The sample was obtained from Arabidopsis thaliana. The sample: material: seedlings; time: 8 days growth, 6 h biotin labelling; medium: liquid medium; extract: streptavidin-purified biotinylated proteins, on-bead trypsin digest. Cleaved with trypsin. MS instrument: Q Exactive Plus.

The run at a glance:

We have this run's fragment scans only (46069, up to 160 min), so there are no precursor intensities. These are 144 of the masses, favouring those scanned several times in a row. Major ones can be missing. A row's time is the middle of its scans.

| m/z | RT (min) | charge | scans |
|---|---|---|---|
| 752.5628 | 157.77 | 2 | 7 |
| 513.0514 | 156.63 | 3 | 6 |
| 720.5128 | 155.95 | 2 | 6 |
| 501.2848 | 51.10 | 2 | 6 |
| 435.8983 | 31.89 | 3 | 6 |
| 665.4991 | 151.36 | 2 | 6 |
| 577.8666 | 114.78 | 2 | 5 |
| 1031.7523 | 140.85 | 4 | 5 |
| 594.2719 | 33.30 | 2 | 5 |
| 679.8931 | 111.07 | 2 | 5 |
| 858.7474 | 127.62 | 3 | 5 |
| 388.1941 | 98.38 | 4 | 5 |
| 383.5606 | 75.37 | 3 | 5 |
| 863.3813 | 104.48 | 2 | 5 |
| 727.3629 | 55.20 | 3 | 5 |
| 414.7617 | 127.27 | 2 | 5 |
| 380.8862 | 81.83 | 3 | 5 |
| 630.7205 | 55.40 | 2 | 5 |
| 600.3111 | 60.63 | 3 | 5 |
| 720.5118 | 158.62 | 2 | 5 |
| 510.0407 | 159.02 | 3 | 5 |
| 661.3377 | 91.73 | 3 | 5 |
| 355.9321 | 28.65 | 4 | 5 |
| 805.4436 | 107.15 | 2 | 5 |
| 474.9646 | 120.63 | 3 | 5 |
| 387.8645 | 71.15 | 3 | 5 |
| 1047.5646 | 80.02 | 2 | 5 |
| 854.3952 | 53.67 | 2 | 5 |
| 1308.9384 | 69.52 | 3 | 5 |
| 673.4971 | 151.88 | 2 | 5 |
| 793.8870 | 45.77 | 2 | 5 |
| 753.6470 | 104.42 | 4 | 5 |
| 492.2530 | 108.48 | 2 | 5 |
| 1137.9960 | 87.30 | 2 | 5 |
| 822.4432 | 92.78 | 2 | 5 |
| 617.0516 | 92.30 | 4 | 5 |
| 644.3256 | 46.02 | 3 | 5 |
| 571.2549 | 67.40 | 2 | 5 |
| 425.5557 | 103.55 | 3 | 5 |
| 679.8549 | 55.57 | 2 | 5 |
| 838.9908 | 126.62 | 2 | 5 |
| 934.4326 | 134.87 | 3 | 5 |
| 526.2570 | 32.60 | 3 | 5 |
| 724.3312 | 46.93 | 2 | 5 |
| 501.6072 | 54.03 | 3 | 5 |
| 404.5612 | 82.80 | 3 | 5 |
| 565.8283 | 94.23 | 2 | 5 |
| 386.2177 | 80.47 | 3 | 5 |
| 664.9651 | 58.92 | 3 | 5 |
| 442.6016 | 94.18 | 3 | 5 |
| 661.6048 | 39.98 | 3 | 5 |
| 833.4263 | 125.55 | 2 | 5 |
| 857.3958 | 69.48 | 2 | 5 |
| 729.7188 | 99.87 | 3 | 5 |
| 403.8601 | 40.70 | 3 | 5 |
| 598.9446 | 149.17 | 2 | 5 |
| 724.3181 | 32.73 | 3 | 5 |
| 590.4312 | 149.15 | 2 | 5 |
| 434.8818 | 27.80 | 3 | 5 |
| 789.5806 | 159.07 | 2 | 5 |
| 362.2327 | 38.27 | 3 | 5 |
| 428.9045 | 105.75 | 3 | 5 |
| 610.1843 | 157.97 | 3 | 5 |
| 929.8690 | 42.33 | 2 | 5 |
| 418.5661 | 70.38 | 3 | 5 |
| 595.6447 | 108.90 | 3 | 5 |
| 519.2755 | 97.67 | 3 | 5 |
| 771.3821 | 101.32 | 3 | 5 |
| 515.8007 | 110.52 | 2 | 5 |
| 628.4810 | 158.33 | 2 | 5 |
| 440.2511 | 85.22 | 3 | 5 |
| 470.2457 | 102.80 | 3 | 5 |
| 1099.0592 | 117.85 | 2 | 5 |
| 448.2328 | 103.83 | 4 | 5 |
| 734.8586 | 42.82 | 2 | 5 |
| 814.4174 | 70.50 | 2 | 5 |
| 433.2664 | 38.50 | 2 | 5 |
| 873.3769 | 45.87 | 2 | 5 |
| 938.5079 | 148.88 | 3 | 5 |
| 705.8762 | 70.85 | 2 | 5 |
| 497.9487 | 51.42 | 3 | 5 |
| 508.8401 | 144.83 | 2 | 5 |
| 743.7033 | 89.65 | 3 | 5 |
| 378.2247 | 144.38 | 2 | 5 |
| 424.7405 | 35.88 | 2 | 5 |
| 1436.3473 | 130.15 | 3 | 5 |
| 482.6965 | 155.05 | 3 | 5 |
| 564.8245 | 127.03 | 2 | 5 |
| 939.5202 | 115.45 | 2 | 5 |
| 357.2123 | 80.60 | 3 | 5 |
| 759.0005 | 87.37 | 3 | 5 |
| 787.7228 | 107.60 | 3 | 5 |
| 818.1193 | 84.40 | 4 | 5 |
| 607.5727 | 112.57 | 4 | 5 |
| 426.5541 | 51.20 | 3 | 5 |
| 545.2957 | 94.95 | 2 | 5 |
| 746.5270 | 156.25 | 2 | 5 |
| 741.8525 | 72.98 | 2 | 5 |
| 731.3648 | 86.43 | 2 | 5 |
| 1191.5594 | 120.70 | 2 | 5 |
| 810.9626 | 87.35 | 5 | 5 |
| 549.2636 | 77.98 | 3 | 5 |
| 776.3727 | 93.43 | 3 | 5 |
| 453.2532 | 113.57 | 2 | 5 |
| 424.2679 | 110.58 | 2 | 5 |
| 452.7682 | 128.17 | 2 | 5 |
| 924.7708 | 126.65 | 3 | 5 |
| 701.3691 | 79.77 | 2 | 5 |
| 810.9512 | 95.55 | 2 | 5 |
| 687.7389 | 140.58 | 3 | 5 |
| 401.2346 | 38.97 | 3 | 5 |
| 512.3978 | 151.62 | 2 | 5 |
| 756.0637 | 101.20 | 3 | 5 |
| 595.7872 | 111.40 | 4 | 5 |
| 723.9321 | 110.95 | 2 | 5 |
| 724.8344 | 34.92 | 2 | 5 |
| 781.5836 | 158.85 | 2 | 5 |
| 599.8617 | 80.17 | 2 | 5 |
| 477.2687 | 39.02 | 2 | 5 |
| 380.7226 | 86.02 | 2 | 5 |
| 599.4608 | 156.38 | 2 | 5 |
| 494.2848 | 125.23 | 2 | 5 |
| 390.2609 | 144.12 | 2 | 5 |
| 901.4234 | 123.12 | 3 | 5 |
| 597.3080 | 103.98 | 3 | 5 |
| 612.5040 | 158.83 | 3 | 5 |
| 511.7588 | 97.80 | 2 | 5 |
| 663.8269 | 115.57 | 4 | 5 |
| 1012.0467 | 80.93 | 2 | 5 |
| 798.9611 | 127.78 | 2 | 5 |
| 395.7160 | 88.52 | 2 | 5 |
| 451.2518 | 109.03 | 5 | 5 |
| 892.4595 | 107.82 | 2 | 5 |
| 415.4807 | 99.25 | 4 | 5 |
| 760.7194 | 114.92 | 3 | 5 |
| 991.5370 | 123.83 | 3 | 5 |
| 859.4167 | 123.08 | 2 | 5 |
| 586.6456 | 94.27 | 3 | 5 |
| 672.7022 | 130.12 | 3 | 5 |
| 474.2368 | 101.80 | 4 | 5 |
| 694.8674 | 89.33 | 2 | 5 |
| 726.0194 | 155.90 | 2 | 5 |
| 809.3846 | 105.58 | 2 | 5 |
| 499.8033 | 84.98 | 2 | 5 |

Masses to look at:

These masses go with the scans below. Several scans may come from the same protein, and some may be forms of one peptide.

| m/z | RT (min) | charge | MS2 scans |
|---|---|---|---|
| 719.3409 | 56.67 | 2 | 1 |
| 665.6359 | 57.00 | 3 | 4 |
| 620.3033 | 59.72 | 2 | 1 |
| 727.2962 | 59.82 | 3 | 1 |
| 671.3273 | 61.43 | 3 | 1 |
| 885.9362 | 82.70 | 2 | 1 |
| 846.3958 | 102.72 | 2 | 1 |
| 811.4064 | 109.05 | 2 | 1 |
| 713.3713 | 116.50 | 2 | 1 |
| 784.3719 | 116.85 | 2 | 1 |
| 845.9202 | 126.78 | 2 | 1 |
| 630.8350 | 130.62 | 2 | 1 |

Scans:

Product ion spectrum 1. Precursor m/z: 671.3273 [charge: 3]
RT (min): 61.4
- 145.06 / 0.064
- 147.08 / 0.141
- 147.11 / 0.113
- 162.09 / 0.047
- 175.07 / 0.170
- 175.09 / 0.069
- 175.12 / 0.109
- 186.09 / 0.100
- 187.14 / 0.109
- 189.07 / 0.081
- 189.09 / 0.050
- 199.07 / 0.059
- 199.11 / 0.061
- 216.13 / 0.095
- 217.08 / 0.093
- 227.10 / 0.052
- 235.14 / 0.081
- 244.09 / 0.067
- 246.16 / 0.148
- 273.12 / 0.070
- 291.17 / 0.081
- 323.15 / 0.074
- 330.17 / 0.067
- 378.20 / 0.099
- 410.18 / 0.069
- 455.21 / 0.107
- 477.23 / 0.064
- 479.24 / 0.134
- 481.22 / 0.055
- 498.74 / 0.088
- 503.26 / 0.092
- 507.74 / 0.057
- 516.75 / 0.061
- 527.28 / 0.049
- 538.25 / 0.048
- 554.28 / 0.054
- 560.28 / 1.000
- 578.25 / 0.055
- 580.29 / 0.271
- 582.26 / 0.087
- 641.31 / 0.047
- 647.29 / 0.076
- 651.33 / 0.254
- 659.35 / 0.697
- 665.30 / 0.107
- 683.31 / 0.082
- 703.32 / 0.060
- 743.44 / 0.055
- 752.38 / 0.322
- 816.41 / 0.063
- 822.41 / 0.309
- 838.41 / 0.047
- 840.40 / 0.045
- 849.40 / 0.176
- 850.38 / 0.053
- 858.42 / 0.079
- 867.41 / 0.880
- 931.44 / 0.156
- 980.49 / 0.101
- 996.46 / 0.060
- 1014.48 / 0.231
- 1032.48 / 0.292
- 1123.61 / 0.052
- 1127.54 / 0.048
Annotation: 867.41 is y9; 752.38 is y8; 1032.48 is b10; 580.29 is y6; 651.33 is y7; 1014.48 is b10-18; 849.40 is y9-18; 175.07 is b2; 931.44 is b9; 147.08 is a2; 479.24 is y5; 147.11 is y1; 455.21 is int(PELD); 980.49 is y10; 378.20 is y4; 216.13 is y2-18; 217.08 is int(DT); 291.17 is y3; 244.09 is b3-18; 477.23 is b5; 145.06 is int(SG); 816.41 is b8; 199.11 is int(PE-28); 516.75 is b10^2; 703.32 is b7; 199.07 is int(DT-18); 507.74 is b10-18^2; 850.38 is y9-17; 227.10 is int(PE); 189.09 is int(TS)
Putative peptide: SSSSKPELDTIDTATTSGSK
Posterior probability: 0.99

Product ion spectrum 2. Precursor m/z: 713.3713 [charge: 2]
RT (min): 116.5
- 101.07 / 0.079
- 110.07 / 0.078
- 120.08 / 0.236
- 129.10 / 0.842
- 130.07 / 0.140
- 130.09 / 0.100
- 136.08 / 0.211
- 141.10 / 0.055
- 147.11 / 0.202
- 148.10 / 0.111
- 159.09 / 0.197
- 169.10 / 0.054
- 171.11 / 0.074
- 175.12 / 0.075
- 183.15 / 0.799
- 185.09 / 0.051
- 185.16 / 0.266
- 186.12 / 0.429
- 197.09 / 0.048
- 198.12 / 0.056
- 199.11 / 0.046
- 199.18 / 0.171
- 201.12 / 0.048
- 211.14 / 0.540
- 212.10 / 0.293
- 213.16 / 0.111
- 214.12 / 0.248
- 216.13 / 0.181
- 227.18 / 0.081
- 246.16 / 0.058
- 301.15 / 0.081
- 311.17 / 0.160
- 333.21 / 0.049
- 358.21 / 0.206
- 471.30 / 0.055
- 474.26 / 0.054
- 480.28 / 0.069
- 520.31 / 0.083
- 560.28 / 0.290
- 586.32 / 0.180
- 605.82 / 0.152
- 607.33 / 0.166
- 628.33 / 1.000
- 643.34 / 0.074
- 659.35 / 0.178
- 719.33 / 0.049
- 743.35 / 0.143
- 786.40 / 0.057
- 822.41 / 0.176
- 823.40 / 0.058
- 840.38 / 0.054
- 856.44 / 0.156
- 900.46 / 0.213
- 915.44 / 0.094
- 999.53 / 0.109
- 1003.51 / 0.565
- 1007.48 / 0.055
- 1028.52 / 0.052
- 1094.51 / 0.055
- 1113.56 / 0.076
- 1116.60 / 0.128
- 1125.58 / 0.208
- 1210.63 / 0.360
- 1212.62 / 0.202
Annotation: 129.10 is y1-18; 186.12 is a2; 214.12 is b2; 120.08 is imm(F); 136.08 is imm(Y); 1125.58 is y9; 1212.62 is y10; 147.11 is y1; 130.09 is y1-17; 915.44 is y7; 301.15 is b3; 786.40 is y6; 1028.52 is y8; 197.09 is b2-17
Putative peptide: NVSPLEEYSFIK
Posterior probability: 0.90
Likely also present: LVPIFLDPGPTEK, 2+, precursor 713.41. Ions: 213.16 is b2; 474.26 is y4; 628.33 is y6; 743.35 is y7; 856.44 is y8; 1003.51 is y9

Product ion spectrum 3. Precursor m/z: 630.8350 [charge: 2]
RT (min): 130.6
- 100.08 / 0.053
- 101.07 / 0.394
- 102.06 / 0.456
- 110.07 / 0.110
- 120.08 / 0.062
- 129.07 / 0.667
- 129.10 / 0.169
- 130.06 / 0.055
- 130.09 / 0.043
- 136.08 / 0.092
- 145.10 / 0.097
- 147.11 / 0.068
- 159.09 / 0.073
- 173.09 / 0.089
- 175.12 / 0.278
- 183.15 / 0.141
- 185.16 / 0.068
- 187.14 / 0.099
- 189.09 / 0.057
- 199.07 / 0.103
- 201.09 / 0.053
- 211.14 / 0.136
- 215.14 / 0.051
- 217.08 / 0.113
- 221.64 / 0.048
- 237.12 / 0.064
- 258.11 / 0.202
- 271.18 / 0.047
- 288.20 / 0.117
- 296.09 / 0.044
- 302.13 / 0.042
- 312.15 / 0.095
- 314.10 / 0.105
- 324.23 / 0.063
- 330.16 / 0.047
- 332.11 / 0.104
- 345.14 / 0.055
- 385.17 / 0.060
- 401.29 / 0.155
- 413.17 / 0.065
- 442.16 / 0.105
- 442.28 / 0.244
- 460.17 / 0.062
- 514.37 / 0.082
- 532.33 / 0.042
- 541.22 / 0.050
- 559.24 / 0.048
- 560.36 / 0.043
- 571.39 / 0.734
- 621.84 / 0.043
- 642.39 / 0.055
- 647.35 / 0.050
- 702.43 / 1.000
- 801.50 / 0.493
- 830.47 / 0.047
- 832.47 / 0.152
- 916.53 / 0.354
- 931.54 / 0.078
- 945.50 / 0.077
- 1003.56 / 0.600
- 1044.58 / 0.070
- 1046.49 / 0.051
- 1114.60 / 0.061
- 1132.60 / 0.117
Annotation: 702.43 is y6; 571.39 is y5; 129.07 is b2; 1003.56 is y9; 801.50 is y7; 102.06 is imm(E); 101.07 is a2; 916.53 is y8; 175.12 is y1; 258.11 is b3; 401.29 is y3; 288.20 is y2; 1132.60 is y10; 217.08 is int(ES); 442.16 is b5-18; 314.10 is int(ESD-18); 332.11 is int(ESD); 199.07 is int(ES-18); 173.09 is int(AE-28); 514.37 is y4; 460.17 is b5; 1114.60 is y10-18; 189.09 is int(ES-28); 345.14 is b4; 201.09 is int(AE); 541.22 is b6-18; 559.24 is b6; 271.18 is y2-17; 621.84 is parent-18^2; 302.13 is int(SDV)
Putative peptide: GAESDVMGLLLR
Posterior probability: 0.99

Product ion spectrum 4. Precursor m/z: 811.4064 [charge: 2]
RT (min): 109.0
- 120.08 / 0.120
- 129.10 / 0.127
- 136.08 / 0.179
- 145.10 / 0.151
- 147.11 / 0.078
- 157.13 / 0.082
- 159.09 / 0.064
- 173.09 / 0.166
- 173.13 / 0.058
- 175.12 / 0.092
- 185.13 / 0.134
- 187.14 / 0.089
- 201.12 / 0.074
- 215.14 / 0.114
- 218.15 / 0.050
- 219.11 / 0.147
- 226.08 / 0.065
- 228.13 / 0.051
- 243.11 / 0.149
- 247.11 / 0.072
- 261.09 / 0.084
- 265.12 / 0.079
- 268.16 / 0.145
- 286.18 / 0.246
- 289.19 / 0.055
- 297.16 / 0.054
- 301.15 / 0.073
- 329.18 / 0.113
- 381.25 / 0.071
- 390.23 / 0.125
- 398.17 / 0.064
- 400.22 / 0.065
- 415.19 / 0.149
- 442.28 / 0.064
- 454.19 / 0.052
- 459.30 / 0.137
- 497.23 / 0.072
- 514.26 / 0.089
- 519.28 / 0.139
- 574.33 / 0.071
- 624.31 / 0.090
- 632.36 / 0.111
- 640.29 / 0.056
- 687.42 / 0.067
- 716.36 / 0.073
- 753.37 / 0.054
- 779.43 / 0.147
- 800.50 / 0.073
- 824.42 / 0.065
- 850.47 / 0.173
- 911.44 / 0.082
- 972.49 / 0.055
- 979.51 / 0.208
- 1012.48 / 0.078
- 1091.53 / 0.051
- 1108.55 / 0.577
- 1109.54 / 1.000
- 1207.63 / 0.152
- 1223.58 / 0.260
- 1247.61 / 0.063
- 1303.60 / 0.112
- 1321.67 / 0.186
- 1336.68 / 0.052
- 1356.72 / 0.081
Annotation: 1108.55 is y10; 979.51 is y9; 1321.67 is y12; 850.47 is y8; 173.09 is b2; 1207.63 is y11; 145.10 is a2; 415.19 is b4; 779.43 is y7; 519.28 is y5; 129.10 is y1-18; 390.23 is y4; 120.08 is imm(F); 632.36 is y6; 514.26 is b5; 147.11 is y1; 201.12 is y2-17; 716.36 is y13-18^2; 301.15 is b3; 497.23 is b5-17; 398.17 is b4-17; 289.19 is y3; 1091.53 is y10-17; 218.15 is y2
Putative peptide: TAQNVEEAFIETAAK
Posterior probability: 0.99

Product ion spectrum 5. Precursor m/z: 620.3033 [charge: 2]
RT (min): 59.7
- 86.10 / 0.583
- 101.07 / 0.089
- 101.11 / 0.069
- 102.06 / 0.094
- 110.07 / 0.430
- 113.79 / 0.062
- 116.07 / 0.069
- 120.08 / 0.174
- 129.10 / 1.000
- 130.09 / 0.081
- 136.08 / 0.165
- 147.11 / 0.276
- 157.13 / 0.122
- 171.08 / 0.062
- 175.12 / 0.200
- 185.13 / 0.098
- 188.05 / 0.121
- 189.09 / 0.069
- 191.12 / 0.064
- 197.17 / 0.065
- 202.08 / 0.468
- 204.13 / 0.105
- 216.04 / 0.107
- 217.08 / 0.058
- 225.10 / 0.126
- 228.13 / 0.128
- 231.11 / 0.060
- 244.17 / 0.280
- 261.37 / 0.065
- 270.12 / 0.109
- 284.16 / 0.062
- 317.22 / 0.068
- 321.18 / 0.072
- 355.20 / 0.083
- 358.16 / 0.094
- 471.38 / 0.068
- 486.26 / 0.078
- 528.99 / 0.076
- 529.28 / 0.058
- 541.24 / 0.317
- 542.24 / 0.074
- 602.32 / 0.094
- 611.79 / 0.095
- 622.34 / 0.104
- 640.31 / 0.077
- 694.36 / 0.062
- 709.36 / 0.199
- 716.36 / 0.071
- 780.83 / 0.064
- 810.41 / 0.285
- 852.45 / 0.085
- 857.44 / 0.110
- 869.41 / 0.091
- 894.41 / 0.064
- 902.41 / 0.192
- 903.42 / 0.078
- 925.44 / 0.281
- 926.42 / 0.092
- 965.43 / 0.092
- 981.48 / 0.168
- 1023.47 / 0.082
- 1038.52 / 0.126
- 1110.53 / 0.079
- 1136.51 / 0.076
Annotation: 86.10 is imm(L/I); 202.08 is b2; 810.41 is y8; 925.44 is y9; 175.12 is y1; 709.36 is y7; 136.08 is imm(Y); 1038.52 is y10; 622.34 is y6; 611.79 is parent-17^2
Putative peptide: SNLDTSGAGYVR
Posterior probability: 0.99

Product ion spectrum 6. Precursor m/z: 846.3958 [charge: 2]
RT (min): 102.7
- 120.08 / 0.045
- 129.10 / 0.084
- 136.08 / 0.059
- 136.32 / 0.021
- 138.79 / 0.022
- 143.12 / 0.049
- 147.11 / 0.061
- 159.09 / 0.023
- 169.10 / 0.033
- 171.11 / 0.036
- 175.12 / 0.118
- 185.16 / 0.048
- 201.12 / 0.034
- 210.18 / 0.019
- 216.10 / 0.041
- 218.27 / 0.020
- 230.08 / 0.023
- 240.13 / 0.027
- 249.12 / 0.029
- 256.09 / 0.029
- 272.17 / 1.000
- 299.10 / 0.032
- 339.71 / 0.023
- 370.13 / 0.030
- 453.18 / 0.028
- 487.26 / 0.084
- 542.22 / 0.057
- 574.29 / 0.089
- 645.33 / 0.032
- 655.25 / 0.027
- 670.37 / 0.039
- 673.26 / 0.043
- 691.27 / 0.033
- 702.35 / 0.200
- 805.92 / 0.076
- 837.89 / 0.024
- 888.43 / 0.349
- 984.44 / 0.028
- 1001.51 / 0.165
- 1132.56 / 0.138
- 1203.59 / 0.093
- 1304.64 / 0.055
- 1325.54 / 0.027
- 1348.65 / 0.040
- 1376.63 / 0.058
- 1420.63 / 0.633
Annotation: 888.43 is y8; 702.35 is y7; 1001.51 is y9; 1132.56 is y10; 175.12 is y1; 1203.59 is y11; 574.29 is y5; 487.26 is y4; 542.22 is b7-18; 1304.64 is y12; 673.26 is b8-18; 216.10 is int(GSA); 691.27 is b8; 299.10 is b4-18; 645.33 is y6; 370.13 is b5-18; 159.09 is imm(W); 230.08 is b3
Putative peptide: DGGSATAMIWGASPQSR
Posterior probability: 0.99

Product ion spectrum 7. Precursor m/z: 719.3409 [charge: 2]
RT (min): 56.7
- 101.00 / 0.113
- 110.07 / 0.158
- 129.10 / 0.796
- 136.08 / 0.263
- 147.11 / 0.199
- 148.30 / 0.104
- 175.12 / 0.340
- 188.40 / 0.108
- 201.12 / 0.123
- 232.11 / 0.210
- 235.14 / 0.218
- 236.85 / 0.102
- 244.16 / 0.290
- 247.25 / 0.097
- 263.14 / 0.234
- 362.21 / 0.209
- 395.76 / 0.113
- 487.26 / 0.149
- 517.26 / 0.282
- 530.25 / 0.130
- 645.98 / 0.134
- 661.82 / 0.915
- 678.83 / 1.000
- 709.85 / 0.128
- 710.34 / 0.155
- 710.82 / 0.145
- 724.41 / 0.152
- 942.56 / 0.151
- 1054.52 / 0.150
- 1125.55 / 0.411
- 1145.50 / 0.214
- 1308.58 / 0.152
Annotation: none made
Putative peptide: no peptide assigned

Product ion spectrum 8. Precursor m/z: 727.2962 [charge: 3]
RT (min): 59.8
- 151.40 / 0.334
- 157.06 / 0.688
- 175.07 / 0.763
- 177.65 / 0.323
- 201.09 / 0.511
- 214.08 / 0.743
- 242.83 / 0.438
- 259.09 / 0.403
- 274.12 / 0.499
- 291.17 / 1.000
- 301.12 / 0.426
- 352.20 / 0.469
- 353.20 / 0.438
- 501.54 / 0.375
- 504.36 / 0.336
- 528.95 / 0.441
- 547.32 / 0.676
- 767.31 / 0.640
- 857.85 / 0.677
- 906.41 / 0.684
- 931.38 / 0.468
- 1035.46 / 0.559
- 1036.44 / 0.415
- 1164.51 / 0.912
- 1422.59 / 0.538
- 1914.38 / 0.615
Annotation: 291.17 is y3; 1164.51 is y11; 175.07 is b2; 214.08 is b3-18; 157.06 is b2-18; 906.41 is y9; 857.85 is y15^2; 547.32 is y6; 767.31 is y14-18^2; 1035.46 is y10; 1422.59 is y13; 931.38 is y16^2; 301.12 is b4-18; 259.09 is int(EE)
Putative peptide: SSGSFYEEEEEEDDGAKGSK
Posterior probability: 0.90

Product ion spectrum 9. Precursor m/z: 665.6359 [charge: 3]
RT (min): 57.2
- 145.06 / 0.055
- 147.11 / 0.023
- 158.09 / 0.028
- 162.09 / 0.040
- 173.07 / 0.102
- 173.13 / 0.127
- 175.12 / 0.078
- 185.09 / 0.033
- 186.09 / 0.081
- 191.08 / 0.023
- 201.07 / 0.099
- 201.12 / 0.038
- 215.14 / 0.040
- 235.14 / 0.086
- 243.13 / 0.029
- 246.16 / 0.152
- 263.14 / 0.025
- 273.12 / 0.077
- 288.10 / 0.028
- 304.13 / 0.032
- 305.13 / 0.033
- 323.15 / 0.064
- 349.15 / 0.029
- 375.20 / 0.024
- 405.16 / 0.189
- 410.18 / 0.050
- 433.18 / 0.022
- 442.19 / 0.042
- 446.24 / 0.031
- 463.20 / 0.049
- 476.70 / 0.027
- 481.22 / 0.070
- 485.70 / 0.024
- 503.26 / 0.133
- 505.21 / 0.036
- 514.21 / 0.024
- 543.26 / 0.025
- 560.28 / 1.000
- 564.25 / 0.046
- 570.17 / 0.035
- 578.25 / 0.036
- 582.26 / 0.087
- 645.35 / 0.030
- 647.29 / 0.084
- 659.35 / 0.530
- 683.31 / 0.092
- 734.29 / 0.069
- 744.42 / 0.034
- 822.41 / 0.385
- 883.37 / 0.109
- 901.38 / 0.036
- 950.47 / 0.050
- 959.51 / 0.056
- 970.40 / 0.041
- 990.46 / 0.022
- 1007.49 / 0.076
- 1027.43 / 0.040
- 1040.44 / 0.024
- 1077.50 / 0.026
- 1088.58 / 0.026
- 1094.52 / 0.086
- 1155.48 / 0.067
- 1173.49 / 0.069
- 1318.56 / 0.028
Annotation: none made
Putative peptide: no confident match

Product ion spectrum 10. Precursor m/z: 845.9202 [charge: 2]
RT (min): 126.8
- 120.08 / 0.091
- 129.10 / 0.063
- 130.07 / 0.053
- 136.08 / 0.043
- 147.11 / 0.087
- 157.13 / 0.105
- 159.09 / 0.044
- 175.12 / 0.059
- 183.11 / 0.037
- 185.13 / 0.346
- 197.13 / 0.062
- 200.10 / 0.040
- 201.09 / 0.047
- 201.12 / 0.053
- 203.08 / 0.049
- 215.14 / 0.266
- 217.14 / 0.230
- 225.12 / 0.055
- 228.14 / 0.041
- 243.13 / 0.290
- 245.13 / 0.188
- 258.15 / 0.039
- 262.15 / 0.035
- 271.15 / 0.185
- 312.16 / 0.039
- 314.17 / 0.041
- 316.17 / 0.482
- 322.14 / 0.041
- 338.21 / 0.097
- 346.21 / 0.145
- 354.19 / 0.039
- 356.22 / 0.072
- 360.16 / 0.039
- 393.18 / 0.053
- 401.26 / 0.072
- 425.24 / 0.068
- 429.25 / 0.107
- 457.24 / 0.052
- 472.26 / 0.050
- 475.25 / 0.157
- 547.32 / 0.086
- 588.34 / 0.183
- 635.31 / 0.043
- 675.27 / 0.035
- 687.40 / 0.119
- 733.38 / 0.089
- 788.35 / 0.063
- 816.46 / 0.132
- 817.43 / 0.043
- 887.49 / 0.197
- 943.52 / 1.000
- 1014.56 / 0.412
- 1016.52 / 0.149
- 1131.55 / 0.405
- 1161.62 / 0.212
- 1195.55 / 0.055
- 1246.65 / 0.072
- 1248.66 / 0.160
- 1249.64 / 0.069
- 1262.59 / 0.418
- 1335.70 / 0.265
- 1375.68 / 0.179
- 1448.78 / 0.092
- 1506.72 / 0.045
Annotation: 316.17 is b3; 1262.59 is y11; 1131.55 is y10; 185.13 is b2; 887.49 is y8; 588.34 is y5; 1375.68 is y12; 475.25 is y4; 1016.52 is y9; 346.21 is y3; 687.40 is y6; 429.25 is b4; 157.13 is a2; 147.11 is y1; 401.26 is a4; 129.10 is y1-18; 457.24 is y4-18; 1506.72 is y13; 314.17 is int(LEA); 258.15 is y2-17; 360.16 is int(LMD)
Putative peptide: LAMLMDEAEVLEAQK
Posterior probability: 0.99
Likely also present: EILSSFAPLGEATISR, 2+, precursor 845.95. Ions: 175.12 is y1; 243.13 is b2; 262.15 is y2; 356.22 is b3; 547.32 is y5; 733.38 is y7; 943.52 is y9; 1014.56 is y10; 1161.62 is y11; 1248.66 is y12; 1335.70 is y13; 1448.78 is y14

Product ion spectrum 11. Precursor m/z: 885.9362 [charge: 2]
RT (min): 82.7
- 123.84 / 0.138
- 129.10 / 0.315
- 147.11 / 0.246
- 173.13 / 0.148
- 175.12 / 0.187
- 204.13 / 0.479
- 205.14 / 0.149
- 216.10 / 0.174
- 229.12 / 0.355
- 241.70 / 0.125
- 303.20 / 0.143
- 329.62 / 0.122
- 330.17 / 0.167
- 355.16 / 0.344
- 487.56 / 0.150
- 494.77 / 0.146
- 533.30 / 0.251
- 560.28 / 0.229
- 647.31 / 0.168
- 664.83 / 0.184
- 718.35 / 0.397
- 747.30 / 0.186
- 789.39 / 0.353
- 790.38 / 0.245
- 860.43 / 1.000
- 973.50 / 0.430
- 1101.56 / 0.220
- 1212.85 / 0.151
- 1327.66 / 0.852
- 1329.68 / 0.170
Annotation: 860.43 is y9; 1327.66 is y13; 973.50 is y10; 718.35 is y7; 229.12 is b2; 789.39 is y8; 355.16 is int(PEQ); 560.28 is y5; 1101.56 is y11; 175.12 is y1; 216.10 is int(TN); 647.31 is y6; 330.17 is b3
Putative peptide: VETNPEQLAAASAQADR
Posterior probability: 0.99

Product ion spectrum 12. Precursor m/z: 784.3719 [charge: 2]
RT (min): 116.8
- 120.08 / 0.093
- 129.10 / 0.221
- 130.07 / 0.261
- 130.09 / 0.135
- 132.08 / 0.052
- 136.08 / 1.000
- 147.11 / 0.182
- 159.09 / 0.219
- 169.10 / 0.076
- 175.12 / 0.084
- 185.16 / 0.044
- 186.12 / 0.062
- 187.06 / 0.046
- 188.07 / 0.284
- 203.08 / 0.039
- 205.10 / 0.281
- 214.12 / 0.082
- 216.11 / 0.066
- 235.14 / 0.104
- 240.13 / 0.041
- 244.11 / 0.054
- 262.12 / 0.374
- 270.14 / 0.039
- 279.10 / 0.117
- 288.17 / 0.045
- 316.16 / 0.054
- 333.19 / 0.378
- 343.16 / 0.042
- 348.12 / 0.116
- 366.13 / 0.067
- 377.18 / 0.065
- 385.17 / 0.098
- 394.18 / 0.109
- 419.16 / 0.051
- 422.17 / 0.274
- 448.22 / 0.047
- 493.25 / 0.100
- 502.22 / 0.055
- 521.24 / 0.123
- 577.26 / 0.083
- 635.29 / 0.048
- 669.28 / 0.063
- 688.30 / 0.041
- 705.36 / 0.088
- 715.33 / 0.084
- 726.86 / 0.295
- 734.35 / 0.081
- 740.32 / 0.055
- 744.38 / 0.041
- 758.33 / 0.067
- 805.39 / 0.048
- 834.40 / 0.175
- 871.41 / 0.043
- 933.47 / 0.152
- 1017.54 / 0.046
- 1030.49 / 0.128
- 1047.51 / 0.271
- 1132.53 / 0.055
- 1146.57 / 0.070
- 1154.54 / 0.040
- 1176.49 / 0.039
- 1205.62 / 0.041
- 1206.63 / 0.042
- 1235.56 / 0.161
Annotation: 136.08 is imm(Y); 333.19 is y2; 422.17 is b3; 1047.51 is y8; 129.10 is y1-18; 159.09 is imm(W); 147.11 is y1; 834.40 is y6; 1235.56 is b10; 933.47 is y7; 130.09 is y1-17; 1030.49 is y8-17; 521.24 is b4; 394.18 is a3; 493.25 is a4; 120.08 is imm(F); 705.36 is y5; 577.26 is y4; 214.12 is int(VN); 734.35 is b6; 1146.57 is y9; 377.18 is int(YVN); 186.12 is int(VN-28); 502.22 is int(EKED); 316.16 is y2-17; 635.29 is b5; 448.22 is y3; 343.16 is int(NVE)
Putative peptide: [Gln->pyro-Glu]-QFYVNVEKEDWK
Posterior probability: 0.99

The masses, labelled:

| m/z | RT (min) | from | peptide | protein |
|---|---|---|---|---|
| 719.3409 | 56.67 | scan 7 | unlabelled | - |
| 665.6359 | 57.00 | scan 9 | unlabelled | - |
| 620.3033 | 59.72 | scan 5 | SNLDTSGAGYVR | a variant or close relative of BRCC36A |
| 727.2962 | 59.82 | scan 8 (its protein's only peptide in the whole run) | SSGSFYEEEEEEDDGAKGSK | I-2 (rests on one peptide) |
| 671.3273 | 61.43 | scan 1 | SSSSKPELDTIDTATTSGSK | a variant or close relative of BRCC36A |
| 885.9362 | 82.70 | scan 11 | VETNPEQLAAASAQADR | BRCC36A |
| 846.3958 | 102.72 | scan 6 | DGGSATAMIWGASPQSR | BRCC36A |
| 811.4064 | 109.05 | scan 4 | TAQNVEEAFIETAAK | RABB1B |
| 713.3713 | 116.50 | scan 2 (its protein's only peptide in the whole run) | NVSPLEEYSFIK | Outer arm dynein light chain 1 protein (Q9LVH8) (rests on one peptide) |
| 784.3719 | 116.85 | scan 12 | [Gln->pyro-Glu]-QFYVNVEKEDWK | TIF4A-2 |
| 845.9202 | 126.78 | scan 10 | LAMLMDEAEVLEAQK | BRCC36A |
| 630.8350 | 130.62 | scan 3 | GAESDVMGLLLR | CLPP4 |

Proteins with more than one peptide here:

- Scans 1, 5, 6, 10 and 11: 5 peptides of At1g80210/F18B13_28 (BRCC36A, Q8RW94) or of its close relatives.